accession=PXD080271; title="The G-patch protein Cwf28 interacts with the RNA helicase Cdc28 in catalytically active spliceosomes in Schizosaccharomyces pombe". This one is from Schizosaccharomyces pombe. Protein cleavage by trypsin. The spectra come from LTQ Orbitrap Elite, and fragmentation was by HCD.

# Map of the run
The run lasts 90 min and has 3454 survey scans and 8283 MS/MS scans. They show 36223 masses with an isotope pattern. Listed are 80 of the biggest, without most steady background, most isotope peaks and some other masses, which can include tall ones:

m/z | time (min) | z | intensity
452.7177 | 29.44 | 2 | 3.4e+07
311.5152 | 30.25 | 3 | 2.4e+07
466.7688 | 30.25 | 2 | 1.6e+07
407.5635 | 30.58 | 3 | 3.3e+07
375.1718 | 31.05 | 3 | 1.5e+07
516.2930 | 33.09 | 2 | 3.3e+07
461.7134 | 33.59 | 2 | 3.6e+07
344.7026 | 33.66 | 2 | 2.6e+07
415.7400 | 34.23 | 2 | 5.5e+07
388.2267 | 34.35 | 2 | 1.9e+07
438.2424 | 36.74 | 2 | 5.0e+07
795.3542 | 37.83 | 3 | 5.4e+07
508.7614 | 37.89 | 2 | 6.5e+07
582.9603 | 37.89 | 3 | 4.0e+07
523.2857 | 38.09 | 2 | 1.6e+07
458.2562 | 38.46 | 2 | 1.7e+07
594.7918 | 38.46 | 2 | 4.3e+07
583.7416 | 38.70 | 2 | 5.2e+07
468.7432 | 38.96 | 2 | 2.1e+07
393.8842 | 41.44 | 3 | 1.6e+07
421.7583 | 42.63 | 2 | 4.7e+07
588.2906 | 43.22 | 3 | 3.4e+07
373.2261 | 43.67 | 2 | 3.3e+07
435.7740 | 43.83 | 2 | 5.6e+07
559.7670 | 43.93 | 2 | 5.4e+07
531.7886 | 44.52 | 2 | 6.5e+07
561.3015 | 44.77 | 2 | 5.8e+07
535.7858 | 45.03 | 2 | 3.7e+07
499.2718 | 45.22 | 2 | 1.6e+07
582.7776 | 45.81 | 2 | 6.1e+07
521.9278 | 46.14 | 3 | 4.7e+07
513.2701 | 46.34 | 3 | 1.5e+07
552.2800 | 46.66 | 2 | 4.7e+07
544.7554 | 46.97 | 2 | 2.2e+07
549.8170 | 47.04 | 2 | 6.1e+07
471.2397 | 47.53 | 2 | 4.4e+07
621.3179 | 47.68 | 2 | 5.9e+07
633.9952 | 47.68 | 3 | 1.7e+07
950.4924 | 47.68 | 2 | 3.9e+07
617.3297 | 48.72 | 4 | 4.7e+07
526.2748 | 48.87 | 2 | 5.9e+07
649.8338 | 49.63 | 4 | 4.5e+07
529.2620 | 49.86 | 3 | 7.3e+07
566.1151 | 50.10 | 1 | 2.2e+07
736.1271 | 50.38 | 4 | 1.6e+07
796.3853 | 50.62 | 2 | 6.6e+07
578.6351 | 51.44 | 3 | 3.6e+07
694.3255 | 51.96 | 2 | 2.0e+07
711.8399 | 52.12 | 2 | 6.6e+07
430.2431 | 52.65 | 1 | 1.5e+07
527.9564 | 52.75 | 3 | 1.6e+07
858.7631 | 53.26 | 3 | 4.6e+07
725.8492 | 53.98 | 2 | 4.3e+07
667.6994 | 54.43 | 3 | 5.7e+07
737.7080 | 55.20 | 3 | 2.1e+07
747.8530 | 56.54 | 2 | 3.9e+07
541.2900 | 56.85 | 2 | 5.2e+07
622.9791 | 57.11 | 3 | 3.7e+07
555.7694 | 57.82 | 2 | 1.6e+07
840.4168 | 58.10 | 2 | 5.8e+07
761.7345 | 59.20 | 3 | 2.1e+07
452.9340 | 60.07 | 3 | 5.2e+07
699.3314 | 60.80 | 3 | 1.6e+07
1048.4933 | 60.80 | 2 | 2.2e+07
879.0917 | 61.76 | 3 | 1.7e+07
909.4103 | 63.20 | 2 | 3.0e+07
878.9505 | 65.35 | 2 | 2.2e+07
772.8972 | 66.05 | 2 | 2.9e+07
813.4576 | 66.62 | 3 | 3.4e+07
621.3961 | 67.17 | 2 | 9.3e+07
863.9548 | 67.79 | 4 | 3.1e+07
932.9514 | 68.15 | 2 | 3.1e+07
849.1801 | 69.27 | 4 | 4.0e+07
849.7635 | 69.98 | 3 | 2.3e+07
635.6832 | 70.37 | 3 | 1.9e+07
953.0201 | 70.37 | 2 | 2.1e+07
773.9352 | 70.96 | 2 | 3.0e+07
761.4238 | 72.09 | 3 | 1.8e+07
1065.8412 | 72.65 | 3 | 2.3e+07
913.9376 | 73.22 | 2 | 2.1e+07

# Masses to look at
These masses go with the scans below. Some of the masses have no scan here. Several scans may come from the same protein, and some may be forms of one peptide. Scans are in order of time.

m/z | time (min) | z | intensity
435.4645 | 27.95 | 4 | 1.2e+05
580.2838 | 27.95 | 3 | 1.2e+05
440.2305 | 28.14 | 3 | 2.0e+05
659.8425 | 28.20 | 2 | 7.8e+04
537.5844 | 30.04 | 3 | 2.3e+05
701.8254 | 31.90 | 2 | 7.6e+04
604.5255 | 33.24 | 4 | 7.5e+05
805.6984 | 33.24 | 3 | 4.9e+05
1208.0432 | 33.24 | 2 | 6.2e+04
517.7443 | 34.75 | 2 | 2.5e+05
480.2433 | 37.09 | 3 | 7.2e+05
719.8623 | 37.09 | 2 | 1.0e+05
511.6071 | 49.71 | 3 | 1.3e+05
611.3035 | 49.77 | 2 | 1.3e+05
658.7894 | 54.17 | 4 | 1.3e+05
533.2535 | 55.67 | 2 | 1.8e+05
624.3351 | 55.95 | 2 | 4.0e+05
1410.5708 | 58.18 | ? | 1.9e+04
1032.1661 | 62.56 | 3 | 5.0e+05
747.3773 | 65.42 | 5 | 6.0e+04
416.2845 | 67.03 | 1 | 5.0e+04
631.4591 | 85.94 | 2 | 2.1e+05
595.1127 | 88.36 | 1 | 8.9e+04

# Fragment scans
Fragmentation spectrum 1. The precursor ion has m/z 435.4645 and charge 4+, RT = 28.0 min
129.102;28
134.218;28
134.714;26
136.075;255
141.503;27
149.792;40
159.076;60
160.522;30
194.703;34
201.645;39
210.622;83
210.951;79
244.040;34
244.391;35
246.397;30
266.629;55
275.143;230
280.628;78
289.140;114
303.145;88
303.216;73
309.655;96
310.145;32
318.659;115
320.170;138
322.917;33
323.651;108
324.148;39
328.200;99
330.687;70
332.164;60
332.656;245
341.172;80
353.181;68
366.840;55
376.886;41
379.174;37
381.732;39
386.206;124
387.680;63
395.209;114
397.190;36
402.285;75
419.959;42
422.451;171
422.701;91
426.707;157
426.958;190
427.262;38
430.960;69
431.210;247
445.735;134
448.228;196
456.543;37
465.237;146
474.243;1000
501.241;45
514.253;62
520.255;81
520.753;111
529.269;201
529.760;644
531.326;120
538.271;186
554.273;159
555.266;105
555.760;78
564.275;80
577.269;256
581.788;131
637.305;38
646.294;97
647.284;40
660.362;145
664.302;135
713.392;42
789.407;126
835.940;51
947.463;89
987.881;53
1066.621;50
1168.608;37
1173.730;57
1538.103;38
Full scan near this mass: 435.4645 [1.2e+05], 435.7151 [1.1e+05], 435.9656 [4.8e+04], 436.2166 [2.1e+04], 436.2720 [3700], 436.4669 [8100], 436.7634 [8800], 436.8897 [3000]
Peak labels:
- 129.102: y1-18
- 136.075: imm. Y
- 159.076: int. GT
- 201.645: y3(2+)
- 280.628: b4-17(2+)
- 289.140: b4(2+)
- 303.145: b2-17
- 303.216: y2
- 320.170: b2
- 323.651: b5-18(2+)
- 324.148: b5-17(2+)
- 330.687: y5(2+)
- 332.656: b5(2+)
- 386.206: y6-18(2+)
- 387.680: b6-18(2+)
- 395.209: y6(2+)
- 402.285: y3
- 430.960: parent-18(4+)
- 431.210: y11(3+)
- 445.735: y7(2+)
- 448.228: b3
- 465.237: y8-18(2+)
- 474.243: y8(2+)
- 501.241: int. RQES
- 529.269: y9-18(2+)
- 529.760: y9-17(2+)
- 531.326: y4
- 538.271: y9(2+)
- 577.269: b4
- 581.788: y10(2+)
- 637.305: y11-18(2+)
- 646.294: b5-18
- 647.284: b5-17
- 660.362: y5
- 664.302: b5
- 789.407: y6
- 947.463: y8
Possible sequences:
1) YRQESQGTEEEVRK, probability 99%

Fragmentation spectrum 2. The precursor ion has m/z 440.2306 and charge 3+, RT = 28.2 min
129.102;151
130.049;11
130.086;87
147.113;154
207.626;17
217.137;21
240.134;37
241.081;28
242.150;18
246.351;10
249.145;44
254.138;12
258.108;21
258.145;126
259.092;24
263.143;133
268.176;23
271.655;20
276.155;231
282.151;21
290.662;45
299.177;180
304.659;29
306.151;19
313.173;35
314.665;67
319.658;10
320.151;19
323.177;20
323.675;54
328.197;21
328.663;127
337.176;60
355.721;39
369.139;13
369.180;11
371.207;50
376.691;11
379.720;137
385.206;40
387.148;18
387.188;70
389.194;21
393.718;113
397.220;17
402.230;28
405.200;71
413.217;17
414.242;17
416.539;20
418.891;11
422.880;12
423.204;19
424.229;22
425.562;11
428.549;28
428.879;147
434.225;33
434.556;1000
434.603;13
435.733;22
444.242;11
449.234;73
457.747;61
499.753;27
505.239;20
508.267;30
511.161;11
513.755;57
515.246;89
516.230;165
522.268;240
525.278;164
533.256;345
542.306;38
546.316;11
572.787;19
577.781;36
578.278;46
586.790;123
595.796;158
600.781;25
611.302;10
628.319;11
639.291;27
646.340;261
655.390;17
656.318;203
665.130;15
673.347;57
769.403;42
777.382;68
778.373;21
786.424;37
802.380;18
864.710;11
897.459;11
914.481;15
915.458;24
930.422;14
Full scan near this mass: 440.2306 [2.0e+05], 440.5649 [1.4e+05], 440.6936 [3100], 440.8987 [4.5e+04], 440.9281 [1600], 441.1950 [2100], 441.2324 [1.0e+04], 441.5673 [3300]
Peak labels:
- 129.102: y1-18
- 130.086: y1-17
- 147.113: y1
- 207.626: b3(2+)
- 241.081: int. EE-18
- 242.150: int. LQ
- 258.108: int. EQ
- 258.145: y2-18
- 259.092: int. EE
- 263.143: b4-17(2+)
- 268.176: b2-17
- 271.655: b4(2+)
- 276.155: y2
- 314.665: y5-18(2+)
- 323.675: y5(2+)
- 328.663: b5-17(2+)
- 337.176: b5(2+)
- 369.139: int. QEE-18
- 385.206: b6-17(2+)
- 387.148: int. QEE
- 387.188: y3-18
- 389.194: y6(2+)
- 393.718: b6(2+)
- 397.220: b3-17
- 405.200: y3
- 414.242: b3
- 434.225: parent-18(3+)
- 434.556: parent-17(3+)
- 449.234: b7-17(2+)
- 457.747: b7(2+)
- 513.755: b8-17(2+)
- 515.246: y4-18
- 516.230: y4-17
- 522.268: b8(2+)
- 525.278: b4-17
- 533.256: y4
- 542.306: b4
- 577.781: b9-18(2+)
- 578.278: b9-17(2+)
- 586.790: b9(2+)
- 595.796: y9(2+)
- 646.340: y5
- 656.318: b5-17
- 673.347: b5
- 769.403: b6-17
- 777.382: y6
- 786.424: b6
- 897.459: b7-17
- 914.481: b7
Possible sequences:
1) KREQMLQEEK, probability 99%

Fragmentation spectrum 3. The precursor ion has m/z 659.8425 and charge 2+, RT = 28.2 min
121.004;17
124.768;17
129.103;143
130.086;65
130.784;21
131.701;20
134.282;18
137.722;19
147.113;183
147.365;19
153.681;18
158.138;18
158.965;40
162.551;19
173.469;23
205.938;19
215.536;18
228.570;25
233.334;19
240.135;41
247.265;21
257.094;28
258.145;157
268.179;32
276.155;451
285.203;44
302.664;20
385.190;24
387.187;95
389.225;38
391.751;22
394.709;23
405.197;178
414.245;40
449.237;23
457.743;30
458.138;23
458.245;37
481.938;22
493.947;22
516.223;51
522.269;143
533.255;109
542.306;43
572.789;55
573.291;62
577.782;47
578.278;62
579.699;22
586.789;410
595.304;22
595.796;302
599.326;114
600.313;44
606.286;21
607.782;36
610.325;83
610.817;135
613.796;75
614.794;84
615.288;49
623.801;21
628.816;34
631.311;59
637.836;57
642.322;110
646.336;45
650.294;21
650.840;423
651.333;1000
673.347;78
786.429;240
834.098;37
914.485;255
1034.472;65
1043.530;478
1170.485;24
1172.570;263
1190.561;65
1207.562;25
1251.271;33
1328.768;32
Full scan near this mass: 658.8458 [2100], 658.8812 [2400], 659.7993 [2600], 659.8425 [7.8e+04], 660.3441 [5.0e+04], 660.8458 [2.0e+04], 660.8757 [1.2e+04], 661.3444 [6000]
Same neutral mass as scan 2, at another charge and at about the same time. Shared peaks include scan 2's b8(2+), b9(2+), y1, y2, y3, y4, y5 and y9(2+).
Peak labels:
- 129.103: y1-18
- 130.086: y1-17
- 147.113: y1
- 258.145: y2-18
- 268.179: b2-17
- 276.155: y2
- 285.203: b2
- 387.187: y3-18
- 405.197: y3
- 414.245: b3
- 449.237: b7-17(2+)
- 457.743: b7(2+)
- 516.223: y4-17
- 522.269: b8(2+)
- 533.255: y4
- 542.306: b4
- 577.782: b9-18(2+)
- 578.278: b9-17(2+)
- 586.789: b9(2+)
- 595.796: y9(2+)
- 646.336: y5
- 650.840: parent-18(2+)
- 651.333: parent-17(2+)
- 673.347: b5
- 786.429: b6
- 914.485: b7
- 1034.472: y8
- 1043.530: b8
- 1172.570: b9
Possible sequences:
1) KREQMLQEEK, probability 99%

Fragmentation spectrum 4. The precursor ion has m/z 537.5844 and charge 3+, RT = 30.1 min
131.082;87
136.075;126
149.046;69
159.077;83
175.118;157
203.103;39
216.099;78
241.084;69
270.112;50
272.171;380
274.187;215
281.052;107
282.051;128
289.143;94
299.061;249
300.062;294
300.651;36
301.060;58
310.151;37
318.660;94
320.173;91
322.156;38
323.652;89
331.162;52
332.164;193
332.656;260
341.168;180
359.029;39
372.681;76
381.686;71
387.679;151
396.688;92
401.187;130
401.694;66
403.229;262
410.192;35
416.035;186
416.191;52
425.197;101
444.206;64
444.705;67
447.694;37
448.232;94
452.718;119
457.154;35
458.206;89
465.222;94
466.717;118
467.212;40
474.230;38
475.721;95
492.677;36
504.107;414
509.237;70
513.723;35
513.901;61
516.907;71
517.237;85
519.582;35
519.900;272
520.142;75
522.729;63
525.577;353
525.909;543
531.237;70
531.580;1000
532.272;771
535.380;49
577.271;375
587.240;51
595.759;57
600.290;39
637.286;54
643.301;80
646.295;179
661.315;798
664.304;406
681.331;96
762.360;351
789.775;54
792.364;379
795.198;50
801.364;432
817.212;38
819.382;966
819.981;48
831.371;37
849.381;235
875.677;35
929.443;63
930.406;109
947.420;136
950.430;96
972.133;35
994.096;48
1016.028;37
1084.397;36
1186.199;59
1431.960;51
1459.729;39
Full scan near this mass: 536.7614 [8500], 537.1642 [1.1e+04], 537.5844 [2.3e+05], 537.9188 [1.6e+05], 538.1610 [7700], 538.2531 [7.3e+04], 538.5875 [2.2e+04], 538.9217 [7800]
Relative to scan 1, this peptide measures about 128.10 Da lighter. The peaks in common include that scan's b2, b3, b4, b4(2+), b5 and b5(2+). Shifted by that mass: scan 1's y2 to 175.118 (y1 here), y3 to 274.187 (y2 here), y4 to 403.229 (y3 here), y5 to 532.272 (y4 here), y6 to 661.315 (y5 here).
Peak labels:
- 131.082: int. GT-28
- 136.075: imm. Y
- 159.077: int. GT
- 175.118: y1
- 216.099: int. SQ
- 274.187: y2
- 289.143: b4(2+)
- 320.173: b2
- 322.156: y5-18(2+)
- 323.652: b5-18(2+)
- 331.162: y5(2+)
- 332.656: b5(2+)
- 372.681: y6-18(2+)
- 381.686: y6(2+)
- 387.679: b6-18(2+)
- 396.688: b6(2+)
- 401.187: y7-18(2+)
- 403.229: y3
- 410.192: y7(2+)
- 416.191: b7-18(2+)
- 425.197: b7(2+)
- 448.232: b3
- 465.222: y8-18(2+)
- 466.717: b8-18(2+)
- 467.212: b8-17(2+)
- 474.230: y8(2+)
- 475.721: b8(2+)
- 509.237: y9-17(2+)
- 531.237: b9-18(2+)
- 531.580: parent-18(3+)
- 532.272: y4
- 577.271: b4
- 595.759: b10-18(2+)
- 637.286: y11-18(2+)
- 643.301: y5-18
- 646.295: y11(2+)
- 661.315: y5
- 664.304: b5
- 762.360: y6
- 792.364: b6
- 801.364: y7-18
- 819.382: y7
- 831.371: b7-18
- 849.381: b7
- 929.443: y8-18
- 930.406: y8-17
- 950.430: b8
Possible sequences:
1) YRQESQGTEEEVR, probability 99%

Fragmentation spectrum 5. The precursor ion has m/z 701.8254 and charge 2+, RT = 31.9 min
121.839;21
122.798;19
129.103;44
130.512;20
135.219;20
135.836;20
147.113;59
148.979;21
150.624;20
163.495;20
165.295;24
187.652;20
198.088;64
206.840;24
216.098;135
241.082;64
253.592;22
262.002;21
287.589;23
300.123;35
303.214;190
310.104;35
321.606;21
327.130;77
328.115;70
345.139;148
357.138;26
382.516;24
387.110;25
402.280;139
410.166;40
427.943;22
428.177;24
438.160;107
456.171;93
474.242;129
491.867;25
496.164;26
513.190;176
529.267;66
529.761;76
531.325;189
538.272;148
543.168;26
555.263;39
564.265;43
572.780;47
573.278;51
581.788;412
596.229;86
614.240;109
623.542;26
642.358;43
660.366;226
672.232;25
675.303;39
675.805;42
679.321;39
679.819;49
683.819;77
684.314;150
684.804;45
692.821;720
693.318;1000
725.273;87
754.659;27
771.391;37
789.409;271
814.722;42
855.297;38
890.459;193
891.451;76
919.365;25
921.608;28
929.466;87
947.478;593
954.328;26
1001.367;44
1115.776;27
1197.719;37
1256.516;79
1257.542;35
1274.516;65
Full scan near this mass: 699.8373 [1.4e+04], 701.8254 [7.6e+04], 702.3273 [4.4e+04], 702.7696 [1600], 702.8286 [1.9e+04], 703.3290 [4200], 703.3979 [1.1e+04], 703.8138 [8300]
Relative to scan 1, this peptide measures about 336.19 Da lighter. Recurring here: scan 1's y3, y4, y5, y6, y8, y8(2+), y9(2+) and y10(2+). Moved by the same mass: that scan's b4 to 241.082 (b2 here), b5 to 328.115 (b3 here).
Peak labels:
- 129.103: y1-18
- 147.113: y1
- 198.088: int. SQ-18
- 216.098: int. SQ
- 241.082: b2
- 303.214: y2
- 310.104: b3-18
- 327.130: int. ESQ-18
- 328.115: b3
- 345.139: int. ESQ
- 402.280: y3
- 428.177: a4
- 438.160: b4-18
- 456.171: b4
- 474.242: y8(2+)
- 496.164: b5-17
- 513.190: b5
- 529.267: y9-18(2+)
- 529.761: y9-17(2+)
- 531.325: y4
- 538.272: y9(2+)
- 572.780: y10-18(2+)
- 573.278: y10-17(2+)
- 581.788: y10(2+)
- 596.229: b6-18
- 614.240: b6
- 642.358: y5-18
- 660.366: y5
- 692.821: parent-18(2+)
- 693.318: parent-17(2+)
- 725.273: b7-18
- 771.391: y6-18
- 789.409: y6
- 855.297: b8-17
- 890.459: y7
- 929.466: y8-18
- 947.478: y8
- 1001.367: b9
Possible sequences:
1) [Gln->pyro-Glu]-QESQGTEEEVRK, probability 99%

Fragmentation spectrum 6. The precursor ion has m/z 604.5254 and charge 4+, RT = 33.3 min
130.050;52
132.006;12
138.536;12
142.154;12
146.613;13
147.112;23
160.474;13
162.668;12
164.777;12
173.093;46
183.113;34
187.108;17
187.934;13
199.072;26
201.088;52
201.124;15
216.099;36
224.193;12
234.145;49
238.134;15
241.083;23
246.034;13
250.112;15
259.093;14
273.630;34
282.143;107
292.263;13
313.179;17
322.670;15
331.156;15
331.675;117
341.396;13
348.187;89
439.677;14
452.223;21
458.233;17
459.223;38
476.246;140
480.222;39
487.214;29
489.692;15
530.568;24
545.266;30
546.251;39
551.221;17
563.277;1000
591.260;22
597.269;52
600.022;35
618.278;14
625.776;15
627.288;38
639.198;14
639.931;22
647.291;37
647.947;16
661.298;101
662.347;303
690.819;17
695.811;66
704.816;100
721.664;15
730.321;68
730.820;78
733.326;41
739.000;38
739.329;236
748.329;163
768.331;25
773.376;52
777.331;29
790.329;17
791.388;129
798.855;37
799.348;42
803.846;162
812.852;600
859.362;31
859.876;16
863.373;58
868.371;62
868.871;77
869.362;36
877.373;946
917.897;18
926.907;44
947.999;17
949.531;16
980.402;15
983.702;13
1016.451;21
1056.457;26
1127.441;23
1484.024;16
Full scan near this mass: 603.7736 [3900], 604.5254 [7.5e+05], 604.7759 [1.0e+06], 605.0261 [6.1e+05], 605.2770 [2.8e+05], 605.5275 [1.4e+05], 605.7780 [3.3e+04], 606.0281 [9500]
Peak labels:
- 147.112: y1
- 173.093: a2
- 187.108: int. VS
- 201.088: b2
- 216.099: int. SQ
- 234.145: y2
- 241.083: int. EE-18
- 259.093: int. EE
- 273.630: y5-17(2+)
- 282.143: y5(2+)
- 322.670: y6-18(2+)
- 331.156: y3-17
- 331.675: y6(2+)
- 348.187: y3
- 452.223: a5
- 458.233: y4-18
- 459.223: y4-17
- 476.246: y4
- 480.222: b5
- 545.266: y5-18
- 546.251: y5-17
- 563.277: y5
- 597.269: b11(2+)
- 600.022: parent-18(4+)
- 618.278: b18(3+)
- 625.776: b12(2+)
- 627.288: b6
- 647.291: b19(3+)
- 661.298: b13(2+)
- 662.347: y6
- 695.811: b14-18(2+)
- 704.816: b14(2+)
- 739.000: y21(3+)
- 739.329: b15-18(2+)
- 748.329: b15(2+)
- 773.376: y7-18
- 791.388: y7
- 803.846: b16-18(2+)
- 812.852: b16(2+)
- 868.371: b17-18(2+)
- 868.871: b17-17(2+)
- 877.373: b17(2+)
- 917.897: b18-18(2+)
- 926.907: b18(2+)
Possible sequences:
1) AEAAHFATQEHGASSEEVSQNSK, probability 99%

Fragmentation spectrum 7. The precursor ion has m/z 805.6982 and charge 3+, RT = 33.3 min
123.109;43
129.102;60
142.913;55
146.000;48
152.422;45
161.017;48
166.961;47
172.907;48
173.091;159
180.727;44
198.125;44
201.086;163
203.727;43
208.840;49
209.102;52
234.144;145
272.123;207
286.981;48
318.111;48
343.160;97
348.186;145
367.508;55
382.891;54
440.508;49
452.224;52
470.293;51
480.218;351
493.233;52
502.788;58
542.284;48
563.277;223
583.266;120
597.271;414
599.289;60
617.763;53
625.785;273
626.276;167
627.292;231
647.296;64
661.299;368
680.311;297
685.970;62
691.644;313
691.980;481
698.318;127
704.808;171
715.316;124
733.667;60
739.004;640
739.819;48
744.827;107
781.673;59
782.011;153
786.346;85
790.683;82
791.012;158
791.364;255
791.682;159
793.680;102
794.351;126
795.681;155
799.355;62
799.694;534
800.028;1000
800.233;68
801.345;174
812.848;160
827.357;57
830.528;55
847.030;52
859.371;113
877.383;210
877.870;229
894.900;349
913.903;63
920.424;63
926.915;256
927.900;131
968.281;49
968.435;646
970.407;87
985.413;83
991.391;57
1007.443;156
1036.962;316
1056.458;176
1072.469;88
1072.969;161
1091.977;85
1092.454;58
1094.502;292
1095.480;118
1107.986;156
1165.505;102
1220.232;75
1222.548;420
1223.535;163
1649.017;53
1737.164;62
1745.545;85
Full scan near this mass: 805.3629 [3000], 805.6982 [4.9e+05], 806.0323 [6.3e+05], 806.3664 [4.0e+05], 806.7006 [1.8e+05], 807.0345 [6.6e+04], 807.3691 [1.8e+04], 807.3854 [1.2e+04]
The same neutral mass as scan 6, at another charge and at about the same time. Shared peaks include scan 6's b14(2+), b16(2+), b17(2+), b18(2+), y2, y3, y5 and y21(3+).
Peak labels:
- 129.102: y1-18
- 173.091: a2
- 201.086: b2
- 209.102: int. AH
- 234.144: y2
- 272.123: b3
- 343.160: b4
- 348.186: y3
- 452.224: a5
- 480.218: b5
- 563.277: y5
- 583.266: y11(2+)
- 597.271: b11(2+)
- 599.289: a6
- 625.785: b12(2+)
- 627.292: b6
- 661.299: b13(2+)
- 680.311: y13(2+)
- 698.318: b7
- 704.808: b14(2+)
- 739.004: y21(3+)
- 739.819: b15-17(2+)
- 744.827: y14(2+)
- 782.011: y22(3+)
- 799.694: parent-18(3+)
- 800.028: parent-17(3+)
- 812.848: b16(2+)
- 859.371: y16(2+)
- 877.383: b17(2+)
- 894.900: y17(2+)
- 920.424: y8
- 926.915: b18(2+)
- 968.435: y18(2+)
- 970.407: b19(2+)
- 1036.962: y19(2+)
- 1056.458: b10
- 1072.469: y20(2+)
- 1072.969: y20(2+) isotope
- 1094.502: y10
- 1107.986: y21(2+)
- 1222.548: y12
Possible sequences:
1) AEAAHFATQEHGASSEEVSQNSK, probability 99%

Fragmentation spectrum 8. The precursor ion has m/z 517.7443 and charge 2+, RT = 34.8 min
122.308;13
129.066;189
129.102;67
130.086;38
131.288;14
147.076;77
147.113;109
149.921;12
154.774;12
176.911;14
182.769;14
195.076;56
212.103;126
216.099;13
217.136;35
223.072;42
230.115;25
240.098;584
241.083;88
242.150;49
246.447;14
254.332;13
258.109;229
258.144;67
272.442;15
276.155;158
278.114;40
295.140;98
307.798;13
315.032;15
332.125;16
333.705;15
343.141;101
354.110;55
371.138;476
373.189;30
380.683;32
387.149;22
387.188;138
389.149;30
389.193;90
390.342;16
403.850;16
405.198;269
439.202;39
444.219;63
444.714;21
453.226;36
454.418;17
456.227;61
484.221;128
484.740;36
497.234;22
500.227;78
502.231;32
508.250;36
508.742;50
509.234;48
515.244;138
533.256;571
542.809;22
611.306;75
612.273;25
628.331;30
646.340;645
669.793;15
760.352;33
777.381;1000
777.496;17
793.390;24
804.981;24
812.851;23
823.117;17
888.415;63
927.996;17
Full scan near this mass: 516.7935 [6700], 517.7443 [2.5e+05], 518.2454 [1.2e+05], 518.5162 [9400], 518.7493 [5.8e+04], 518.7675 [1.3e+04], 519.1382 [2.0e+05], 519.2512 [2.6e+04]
Against scan 2, this peptide measures about 284.20 Da lighter. Recurring here: that scan's y1, y2, y3, y4, y5, y6 and y6(2+). Shifted by that mass: scan 2's b4 to 258.109 (b2 here), b5 to 389.149 (b3 here), b6 to 502.231 (b4 here).
Peak labels:
- 129.102: y1-18
- 130.086: y1-17
- 147.113: y1
- 230.115: a2
- 240.098: b2-18
- 241.083: b2-17
- 242.150: int. LQ
- 258.109: b2
- 258.144: y2-18
- 276.155: y2
- 371.138: b3-18
- 373.189: int. QML
- 380.683: y6-17(2+)
- 387.149: int. QEE
- 387.188: y3-18
- 389.149: b3
- 389.193: y6(2+)
- 405.198: y3
- 444.219: y7-18(2+)
- 444.714: y7-17(2+)
- 453.226: y7(2+)
- 484.221: b4-18
- 502.231: b4
- 508.742: parent-18(2+)
- 509.234: parent-17(2+)
- 515.244: y4-18
- 533.256: y4
- 628.331: y5-18
- 646.340: y5
- 760.352: y6-17
- 777.381: y6
- 888.415: y7-17
Possible sequences:
1) EQMLQEEK, probability 99%

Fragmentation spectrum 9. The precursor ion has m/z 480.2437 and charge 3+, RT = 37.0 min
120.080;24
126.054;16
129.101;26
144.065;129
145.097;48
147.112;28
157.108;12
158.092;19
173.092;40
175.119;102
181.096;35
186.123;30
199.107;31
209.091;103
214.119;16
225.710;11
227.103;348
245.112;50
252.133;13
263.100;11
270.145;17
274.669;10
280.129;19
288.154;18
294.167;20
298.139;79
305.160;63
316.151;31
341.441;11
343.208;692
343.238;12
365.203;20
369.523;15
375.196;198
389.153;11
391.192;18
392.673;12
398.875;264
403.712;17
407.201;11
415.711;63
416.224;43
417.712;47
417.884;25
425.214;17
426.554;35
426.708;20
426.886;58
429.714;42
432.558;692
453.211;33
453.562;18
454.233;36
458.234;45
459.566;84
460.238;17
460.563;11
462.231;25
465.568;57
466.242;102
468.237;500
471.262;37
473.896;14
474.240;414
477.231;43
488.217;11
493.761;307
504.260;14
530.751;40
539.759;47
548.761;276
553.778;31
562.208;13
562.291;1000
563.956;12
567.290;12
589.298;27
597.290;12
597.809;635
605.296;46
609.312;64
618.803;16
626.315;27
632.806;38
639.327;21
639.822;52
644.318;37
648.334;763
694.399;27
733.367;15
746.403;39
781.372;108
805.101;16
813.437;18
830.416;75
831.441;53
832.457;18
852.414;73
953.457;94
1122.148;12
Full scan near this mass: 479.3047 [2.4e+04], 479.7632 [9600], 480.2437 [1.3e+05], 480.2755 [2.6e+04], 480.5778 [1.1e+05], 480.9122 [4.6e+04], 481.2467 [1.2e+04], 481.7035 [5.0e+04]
Peak labels:
- 120.080: imm. F
- 144.065: b1
- 145.097: int. TA-28
- 157.108: y1-18
- 158.092: y1-17
- 173.092: int. TA
- 175.119: y1
- 227.103: b2-18
- 245.112: b2
- 263.100: int. FD
- 288.154: a3
- 294.167: int. HR
- 298.139: b3-18
- 305.160: b5(2+)
- 316.151: b3
- 343.208: y3
- 365.203: int. AHR
- 375.196: y9(3+)
- 398.875: y10(3+)
- 407.201: y7-17(2+)
- 415.711: y7(2+)
- 417.712: b7(2+)
- 425.214: a4
- 432.558: y11(3+)
- 453.211: b4
- 458.234: y4
- 474.240: parent-18(3+)
- 488.217: int. PQFD
- 493.761: y8(2+)
- 539.759: b9-18(2+)
- 548.761: b9(2+)
- 553.778: y9-17(2+)
- 562.291: y9(2+)
- 589.298: y10-17(2+)
- 597.290: b10(2+)
- 597.809: y10(2+)
- 609.312: b5
- 632.806: b11(2+)
- 639.327: y11-18(2+)
- 639.822: y11-17(2+)
- 648.334: y11(2+)
- 733.367: y6
- 830.416: y7
Possible sequences:
1) [Acetyl]-TTAHRPQFDPAR, probability 99%

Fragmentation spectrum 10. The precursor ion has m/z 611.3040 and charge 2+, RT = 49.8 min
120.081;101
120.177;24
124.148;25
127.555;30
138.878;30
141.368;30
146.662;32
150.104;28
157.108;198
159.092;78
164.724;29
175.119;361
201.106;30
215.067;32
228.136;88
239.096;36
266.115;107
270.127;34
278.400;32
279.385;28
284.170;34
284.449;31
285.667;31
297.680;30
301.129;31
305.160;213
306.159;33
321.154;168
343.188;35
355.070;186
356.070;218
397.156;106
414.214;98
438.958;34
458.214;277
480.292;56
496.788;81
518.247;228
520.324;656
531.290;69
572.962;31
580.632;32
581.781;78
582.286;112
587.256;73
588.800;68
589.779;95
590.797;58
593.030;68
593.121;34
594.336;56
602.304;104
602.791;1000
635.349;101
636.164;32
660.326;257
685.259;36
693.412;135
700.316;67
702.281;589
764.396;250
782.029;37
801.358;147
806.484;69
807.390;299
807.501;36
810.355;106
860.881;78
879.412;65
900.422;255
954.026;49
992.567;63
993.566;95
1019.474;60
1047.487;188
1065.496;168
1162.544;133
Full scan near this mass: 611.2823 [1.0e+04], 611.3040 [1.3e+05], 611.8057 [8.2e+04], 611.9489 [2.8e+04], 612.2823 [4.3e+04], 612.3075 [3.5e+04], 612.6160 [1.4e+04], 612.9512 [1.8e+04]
Peak labels:
- 120.081: imm. F
- 157.108: y1-18
- 159.092: imm. W
- 175.119: y1
- 305.160: y2-17
- 343.188: b2
- 458.214: b3
- 520.324: y4
- 587.256: b4
- 602.304: parent-18(2+)
- 602.791: parent-17(2+)
- 635.349: y5
- 685.259: b5-17
- 702.281: b5
- 764.396: y6
- 801.358: b6
- 879.412: y7
- 900.422: b7
- 1047.487: b8
- 1065.496: y8
Possible sequences:
1) RWDEDVVFR, probability 99%
Looks chimeric with: INWIVNPVHK, charge 2, m/z 610.35; its peaks: y2 284.170, b3 414.214, y4 480.292, y5 594.336, y7 806.484, y8 992.567

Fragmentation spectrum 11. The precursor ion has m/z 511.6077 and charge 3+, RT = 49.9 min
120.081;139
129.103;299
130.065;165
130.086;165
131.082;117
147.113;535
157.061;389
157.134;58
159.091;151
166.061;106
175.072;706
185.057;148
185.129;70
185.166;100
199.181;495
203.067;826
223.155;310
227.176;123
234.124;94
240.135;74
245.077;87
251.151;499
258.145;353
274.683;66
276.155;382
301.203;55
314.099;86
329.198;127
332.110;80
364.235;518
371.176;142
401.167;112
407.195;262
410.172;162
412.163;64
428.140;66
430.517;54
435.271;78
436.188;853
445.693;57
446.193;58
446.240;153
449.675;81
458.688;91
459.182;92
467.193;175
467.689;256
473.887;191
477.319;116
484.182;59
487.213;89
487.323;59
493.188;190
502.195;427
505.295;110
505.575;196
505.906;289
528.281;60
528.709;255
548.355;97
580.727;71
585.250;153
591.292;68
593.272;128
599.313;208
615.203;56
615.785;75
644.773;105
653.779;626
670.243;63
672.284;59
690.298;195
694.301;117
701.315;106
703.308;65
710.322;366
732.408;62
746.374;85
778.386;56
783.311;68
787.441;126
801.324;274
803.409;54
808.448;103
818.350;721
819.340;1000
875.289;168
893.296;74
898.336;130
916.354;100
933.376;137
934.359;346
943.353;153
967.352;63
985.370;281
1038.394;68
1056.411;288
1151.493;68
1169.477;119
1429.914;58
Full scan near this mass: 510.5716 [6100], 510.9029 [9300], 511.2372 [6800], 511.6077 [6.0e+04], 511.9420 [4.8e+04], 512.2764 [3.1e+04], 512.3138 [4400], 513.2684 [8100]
Peak labels:
- 120.081: imm. F
- 129.103: y1-18
- 130.086: y1-17
- 131.082: y2(2+)
- 147.113: y1
- 487.323: y4
- 528.281: b4
- 599.313: b5
- 746.374: b6
- 787.441: y7
- 803.409: b7
Possible sequences:
1) EREIAFGNELLNK, probability 90%

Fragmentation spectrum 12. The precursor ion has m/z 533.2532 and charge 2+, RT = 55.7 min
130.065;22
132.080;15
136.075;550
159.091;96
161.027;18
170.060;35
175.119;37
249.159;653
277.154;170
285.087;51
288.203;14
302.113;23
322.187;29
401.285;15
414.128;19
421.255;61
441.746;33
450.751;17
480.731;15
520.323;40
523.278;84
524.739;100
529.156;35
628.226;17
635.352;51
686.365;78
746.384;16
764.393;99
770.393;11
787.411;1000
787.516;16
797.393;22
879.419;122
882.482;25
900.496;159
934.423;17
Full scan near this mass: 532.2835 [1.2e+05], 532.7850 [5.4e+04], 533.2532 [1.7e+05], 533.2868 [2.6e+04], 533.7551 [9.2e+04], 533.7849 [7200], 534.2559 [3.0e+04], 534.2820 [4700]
Against scan 10, this peptide measures about 156.10 Da lighter. Shared peaks include scan 10's y1, y4, y5, y6 and y7. Moved by the same mass: scan 10's b3 to 302.113 (b2 here).
Peak labels:
- 159.091: imm. W
- 175.119: y1
- 302.113: b2
- 322.187: y2
- 421.255: y3
- 520.323: y4
- 524.739: parent-17(2+)
- 635.352: y5
- 746.384: y6-18
- 764.393: y6
- 879.419: y7
Possible sequences:
1) WDEDVVFR, probability 99%

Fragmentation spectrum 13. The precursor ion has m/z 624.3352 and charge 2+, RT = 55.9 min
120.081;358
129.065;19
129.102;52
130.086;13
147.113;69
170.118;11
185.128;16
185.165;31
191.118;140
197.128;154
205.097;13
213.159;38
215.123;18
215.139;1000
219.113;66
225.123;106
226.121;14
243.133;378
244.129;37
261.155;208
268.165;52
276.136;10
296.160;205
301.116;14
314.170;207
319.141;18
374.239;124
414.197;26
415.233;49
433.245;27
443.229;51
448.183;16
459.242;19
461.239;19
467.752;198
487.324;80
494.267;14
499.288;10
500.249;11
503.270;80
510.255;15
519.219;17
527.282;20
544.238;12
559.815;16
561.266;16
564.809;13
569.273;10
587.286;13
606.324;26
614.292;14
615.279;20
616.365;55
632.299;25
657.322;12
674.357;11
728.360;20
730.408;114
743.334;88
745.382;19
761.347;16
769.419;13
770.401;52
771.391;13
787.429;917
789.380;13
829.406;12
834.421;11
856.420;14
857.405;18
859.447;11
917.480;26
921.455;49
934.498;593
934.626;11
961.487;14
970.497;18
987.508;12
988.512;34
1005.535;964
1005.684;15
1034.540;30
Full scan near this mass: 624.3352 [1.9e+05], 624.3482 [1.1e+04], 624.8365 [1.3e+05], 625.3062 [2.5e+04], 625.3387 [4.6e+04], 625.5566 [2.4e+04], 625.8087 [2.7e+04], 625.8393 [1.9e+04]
Against scan 11, the neutral mass is about 285.15 Da lighter. Shared peaks include that scan's y1, y4 and y7. Shifted by that mass: that scan's b4 to 243.133 (b2 here), b5 to 314.170 (b3 here), b6 to 461.239 (b4 here).
Peak labels:
- 120.081: imm. F
- 129.102: y1-18
- 130.086: y1-17
- 147.113: y1
- 185.128: int. IA
- 191.118: int. AF-28
- 205.097: int. FG
- 215.139: a2
- 219.113: int. AF
- 225.123: b2-18
- 243.133: b2
- 244.129: y2-17
- 261.155: y2
- 276.136: int. AFG
- 296.160: b3-18
- 301.116: int. GNE
- 314.170: b3
- 319.141: int. FGN
- 374.239: y3
- 414.197: int. GNEL
- 433.245: a4
- 443.229: b4-18
- 448.183: int. FGNE
- 459.242: y8-17(2+)
- 461.239: b4
- 467.752: y8(2+)
- 487.324: y4
- 494.267: y9-18(2+)
- 500.249: b5-18
- 503.270: y9(2+)
- 559.815: y10(2+)
- 614.292: b6-18
- 615.279: b6-17
- 616.365: y5
- 632.299: b6
- 730.408: y6
- 743.334: b7-18
- 761.347: b7
- 769.419: y7-18
- 770.401: y7-17
- 787.429: y7
- 856.420: b8-18
- 857.405: b8-17
- 934.498: y8
- 987.508: b9
- 988.512: y9-17
- 1005.535: y9
Possible sequences:
1) EIAFGNELLNK, probability 99%

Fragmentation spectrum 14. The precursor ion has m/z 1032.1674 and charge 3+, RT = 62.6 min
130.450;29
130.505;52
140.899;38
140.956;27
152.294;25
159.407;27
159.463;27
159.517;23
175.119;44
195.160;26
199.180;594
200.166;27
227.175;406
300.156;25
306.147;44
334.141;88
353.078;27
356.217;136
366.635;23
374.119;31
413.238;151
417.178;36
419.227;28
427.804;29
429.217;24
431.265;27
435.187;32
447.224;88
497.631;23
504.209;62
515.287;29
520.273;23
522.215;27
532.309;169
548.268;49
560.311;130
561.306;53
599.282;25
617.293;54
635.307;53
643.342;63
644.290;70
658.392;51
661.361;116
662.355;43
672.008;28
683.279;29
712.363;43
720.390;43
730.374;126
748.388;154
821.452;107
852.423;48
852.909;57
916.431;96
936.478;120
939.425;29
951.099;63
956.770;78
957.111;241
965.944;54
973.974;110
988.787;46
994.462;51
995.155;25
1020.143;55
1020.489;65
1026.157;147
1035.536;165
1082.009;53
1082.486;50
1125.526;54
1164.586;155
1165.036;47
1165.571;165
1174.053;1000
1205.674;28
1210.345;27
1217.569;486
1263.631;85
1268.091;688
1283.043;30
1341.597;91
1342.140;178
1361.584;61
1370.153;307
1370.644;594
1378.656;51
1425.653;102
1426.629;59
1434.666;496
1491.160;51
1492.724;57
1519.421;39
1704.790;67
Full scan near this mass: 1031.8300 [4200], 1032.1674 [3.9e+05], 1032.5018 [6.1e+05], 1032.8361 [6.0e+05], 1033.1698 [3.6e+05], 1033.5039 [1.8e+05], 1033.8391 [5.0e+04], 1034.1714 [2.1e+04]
Peak labels:
- 175.119: y1
- 199.180: a2
- 227.175: b2
- 300.156: int. IEG
- 306.147: int. GFT
- 334.141: int. EGF
- 356.217: b3
- 413.238: b4
- 435.187: int. EGFT
- 447.224: int. IEGF
- 532.309: a5
- 560.311: b5
- 643.342: b6-18
- 644.290: int. PSTDDK
- 658.392: y5
- 661.361: b6
- 720.390: a7
- 730.374: b7-18
- 748.388: b7
- 821.452: y6
- 852.423: y14(2+)
- 916.431: b17(2+)
- 936.478: y7
- 956.770: y25(3+)
- 957.111: y25(3+) isotope
- 965.944: b18(2+)
- 973.974: y16(2+)
- 1026.157: parent-18(3+)
- 1035.536: y8
- 1082.009: y18(2+)
- 1125.526: y19(2+)
- 1164.586: y9
- 1165.036: y20-18(2+)
- 1174.053: y20(2+)
- 1217.569: y21(2+)
- 1268.091: y22(2+)
- 1370.153: y24(2+)
- 1370.644: y24(2+) isotope
- 1425.653: y25-18(2+)
- 1434.666: y25(2+)
- 1492.724: y12
Possible sequences:
1) LIEGFTSPSTDDKPNNDVEVDYQELLR, probability 99%

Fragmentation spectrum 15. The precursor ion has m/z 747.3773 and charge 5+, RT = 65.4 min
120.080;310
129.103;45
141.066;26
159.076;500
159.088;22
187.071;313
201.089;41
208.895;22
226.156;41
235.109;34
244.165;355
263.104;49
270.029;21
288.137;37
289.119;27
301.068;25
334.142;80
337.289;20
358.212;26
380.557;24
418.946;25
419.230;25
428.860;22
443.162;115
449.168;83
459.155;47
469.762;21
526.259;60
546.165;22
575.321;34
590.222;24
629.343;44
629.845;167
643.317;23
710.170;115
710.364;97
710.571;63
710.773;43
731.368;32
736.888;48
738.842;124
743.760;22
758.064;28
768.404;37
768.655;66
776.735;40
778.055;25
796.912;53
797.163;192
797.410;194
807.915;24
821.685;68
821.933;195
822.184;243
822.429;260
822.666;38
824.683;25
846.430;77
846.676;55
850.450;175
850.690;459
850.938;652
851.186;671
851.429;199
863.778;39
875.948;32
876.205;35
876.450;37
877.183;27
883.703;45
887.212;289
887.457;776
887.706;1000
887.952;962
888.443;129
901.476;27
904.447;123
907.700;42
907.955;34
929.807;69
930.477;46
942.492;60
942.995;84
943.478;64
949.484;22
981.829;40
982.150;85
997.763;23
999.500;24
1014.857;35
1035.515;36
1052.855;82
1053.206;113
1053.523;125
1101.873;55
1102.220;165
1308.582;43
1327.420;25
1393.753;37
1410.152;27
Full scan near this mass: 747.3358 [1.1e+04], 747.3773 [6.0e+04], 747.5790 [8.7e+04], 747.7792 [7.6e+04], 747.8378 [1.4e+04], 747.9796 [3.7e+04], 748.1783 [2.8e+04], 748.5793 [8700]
Peak labels: no ion series assigned
Possible sequences: unknown

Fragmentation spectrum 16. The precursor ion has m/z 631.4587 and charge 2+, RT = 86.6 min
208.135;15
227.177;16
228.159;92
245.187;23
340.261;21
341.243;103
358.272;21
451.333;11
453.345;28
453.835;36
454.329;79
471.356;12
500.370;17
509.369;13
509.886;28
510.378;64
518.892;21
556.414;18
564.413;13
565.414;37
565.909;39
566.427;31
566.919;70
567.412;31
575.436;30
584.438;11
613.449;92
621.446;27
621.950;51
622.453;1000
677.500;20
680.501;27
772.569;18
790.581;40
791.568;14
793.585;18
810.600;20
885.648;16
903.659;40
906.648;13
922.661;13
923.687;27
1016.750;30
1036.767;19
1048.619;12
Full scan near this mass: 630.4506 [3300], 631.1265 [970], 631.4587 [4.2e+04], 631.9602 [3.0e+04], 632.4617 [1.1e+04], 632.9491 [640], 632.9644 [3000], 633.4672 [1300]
Peak labels: no ion series assigned
Possible sequences: no peptide assigned

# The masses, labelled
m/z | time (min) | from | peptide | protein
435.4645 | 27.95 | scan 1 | YRQESQGTEEEVRK | cwf15
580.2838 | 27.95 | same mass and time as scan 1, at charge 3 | YRQESQGTEEEVRK | cwf15
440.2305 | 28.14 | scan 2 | KREQMLQEEK | cwf15
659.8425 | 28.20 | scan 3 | KREQMLQEEK | cwf15
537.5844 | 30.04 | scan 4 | YRQESQGTEEEVR | cwf15
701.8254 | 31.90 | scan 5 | [Gln->pyro-Glu]-QESQGTEEEVRK | cwf15
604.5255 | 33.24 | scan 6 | AEAAHFATQEHGASSEEVSQNSK | cwf15
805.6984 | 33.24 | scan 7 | AEAAHFATQEHGASSEEVSQNSK | cwf15
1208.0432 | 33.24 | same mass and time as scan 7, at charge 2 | AEAAHFATQEHGASSEEVSQNSK | cwf15
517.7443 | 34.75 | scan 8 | EQMLQEEK | cwf15
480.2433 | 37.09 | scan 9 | [Acetyl]-TTAHRPQFDPAR | cwf15
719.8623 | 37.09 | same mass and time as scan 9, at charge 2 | [Acetyl]-TTAHRPQFDPAR | cwf15
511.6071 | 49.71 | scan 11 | EREIAFGNELLNK | cwf15
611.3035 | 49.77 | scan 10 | RWDEDVVFR | cwf15
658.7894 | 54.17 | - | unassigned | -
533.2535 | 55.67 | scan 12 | WDEDVVFR | cwf15
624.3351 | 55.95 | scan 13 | EIAFGNELLNK | cwf15
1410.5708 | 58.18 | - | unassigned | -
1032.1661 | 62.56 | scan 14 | LIEGFTSPSTDDKPNNDVEVDYQELLR | cwf15
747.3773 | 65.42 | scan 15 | unassigned | -
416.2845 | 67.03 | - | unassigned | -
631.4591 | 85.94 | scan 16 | unassigned | -
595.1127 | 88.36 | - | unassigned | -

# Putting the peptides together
- Scans 1, 2, 3, 4, 5, 6, 7, 8, 9, 10, 11, 12, 13 and 14: 12 peptides of Pre-mRNA-splicing factor cwf15 (cwf15, P78794). These scans cover residues 2-13, 37-50, 60-109, 182-191, 201-213 and 224-232 of its 265 residues.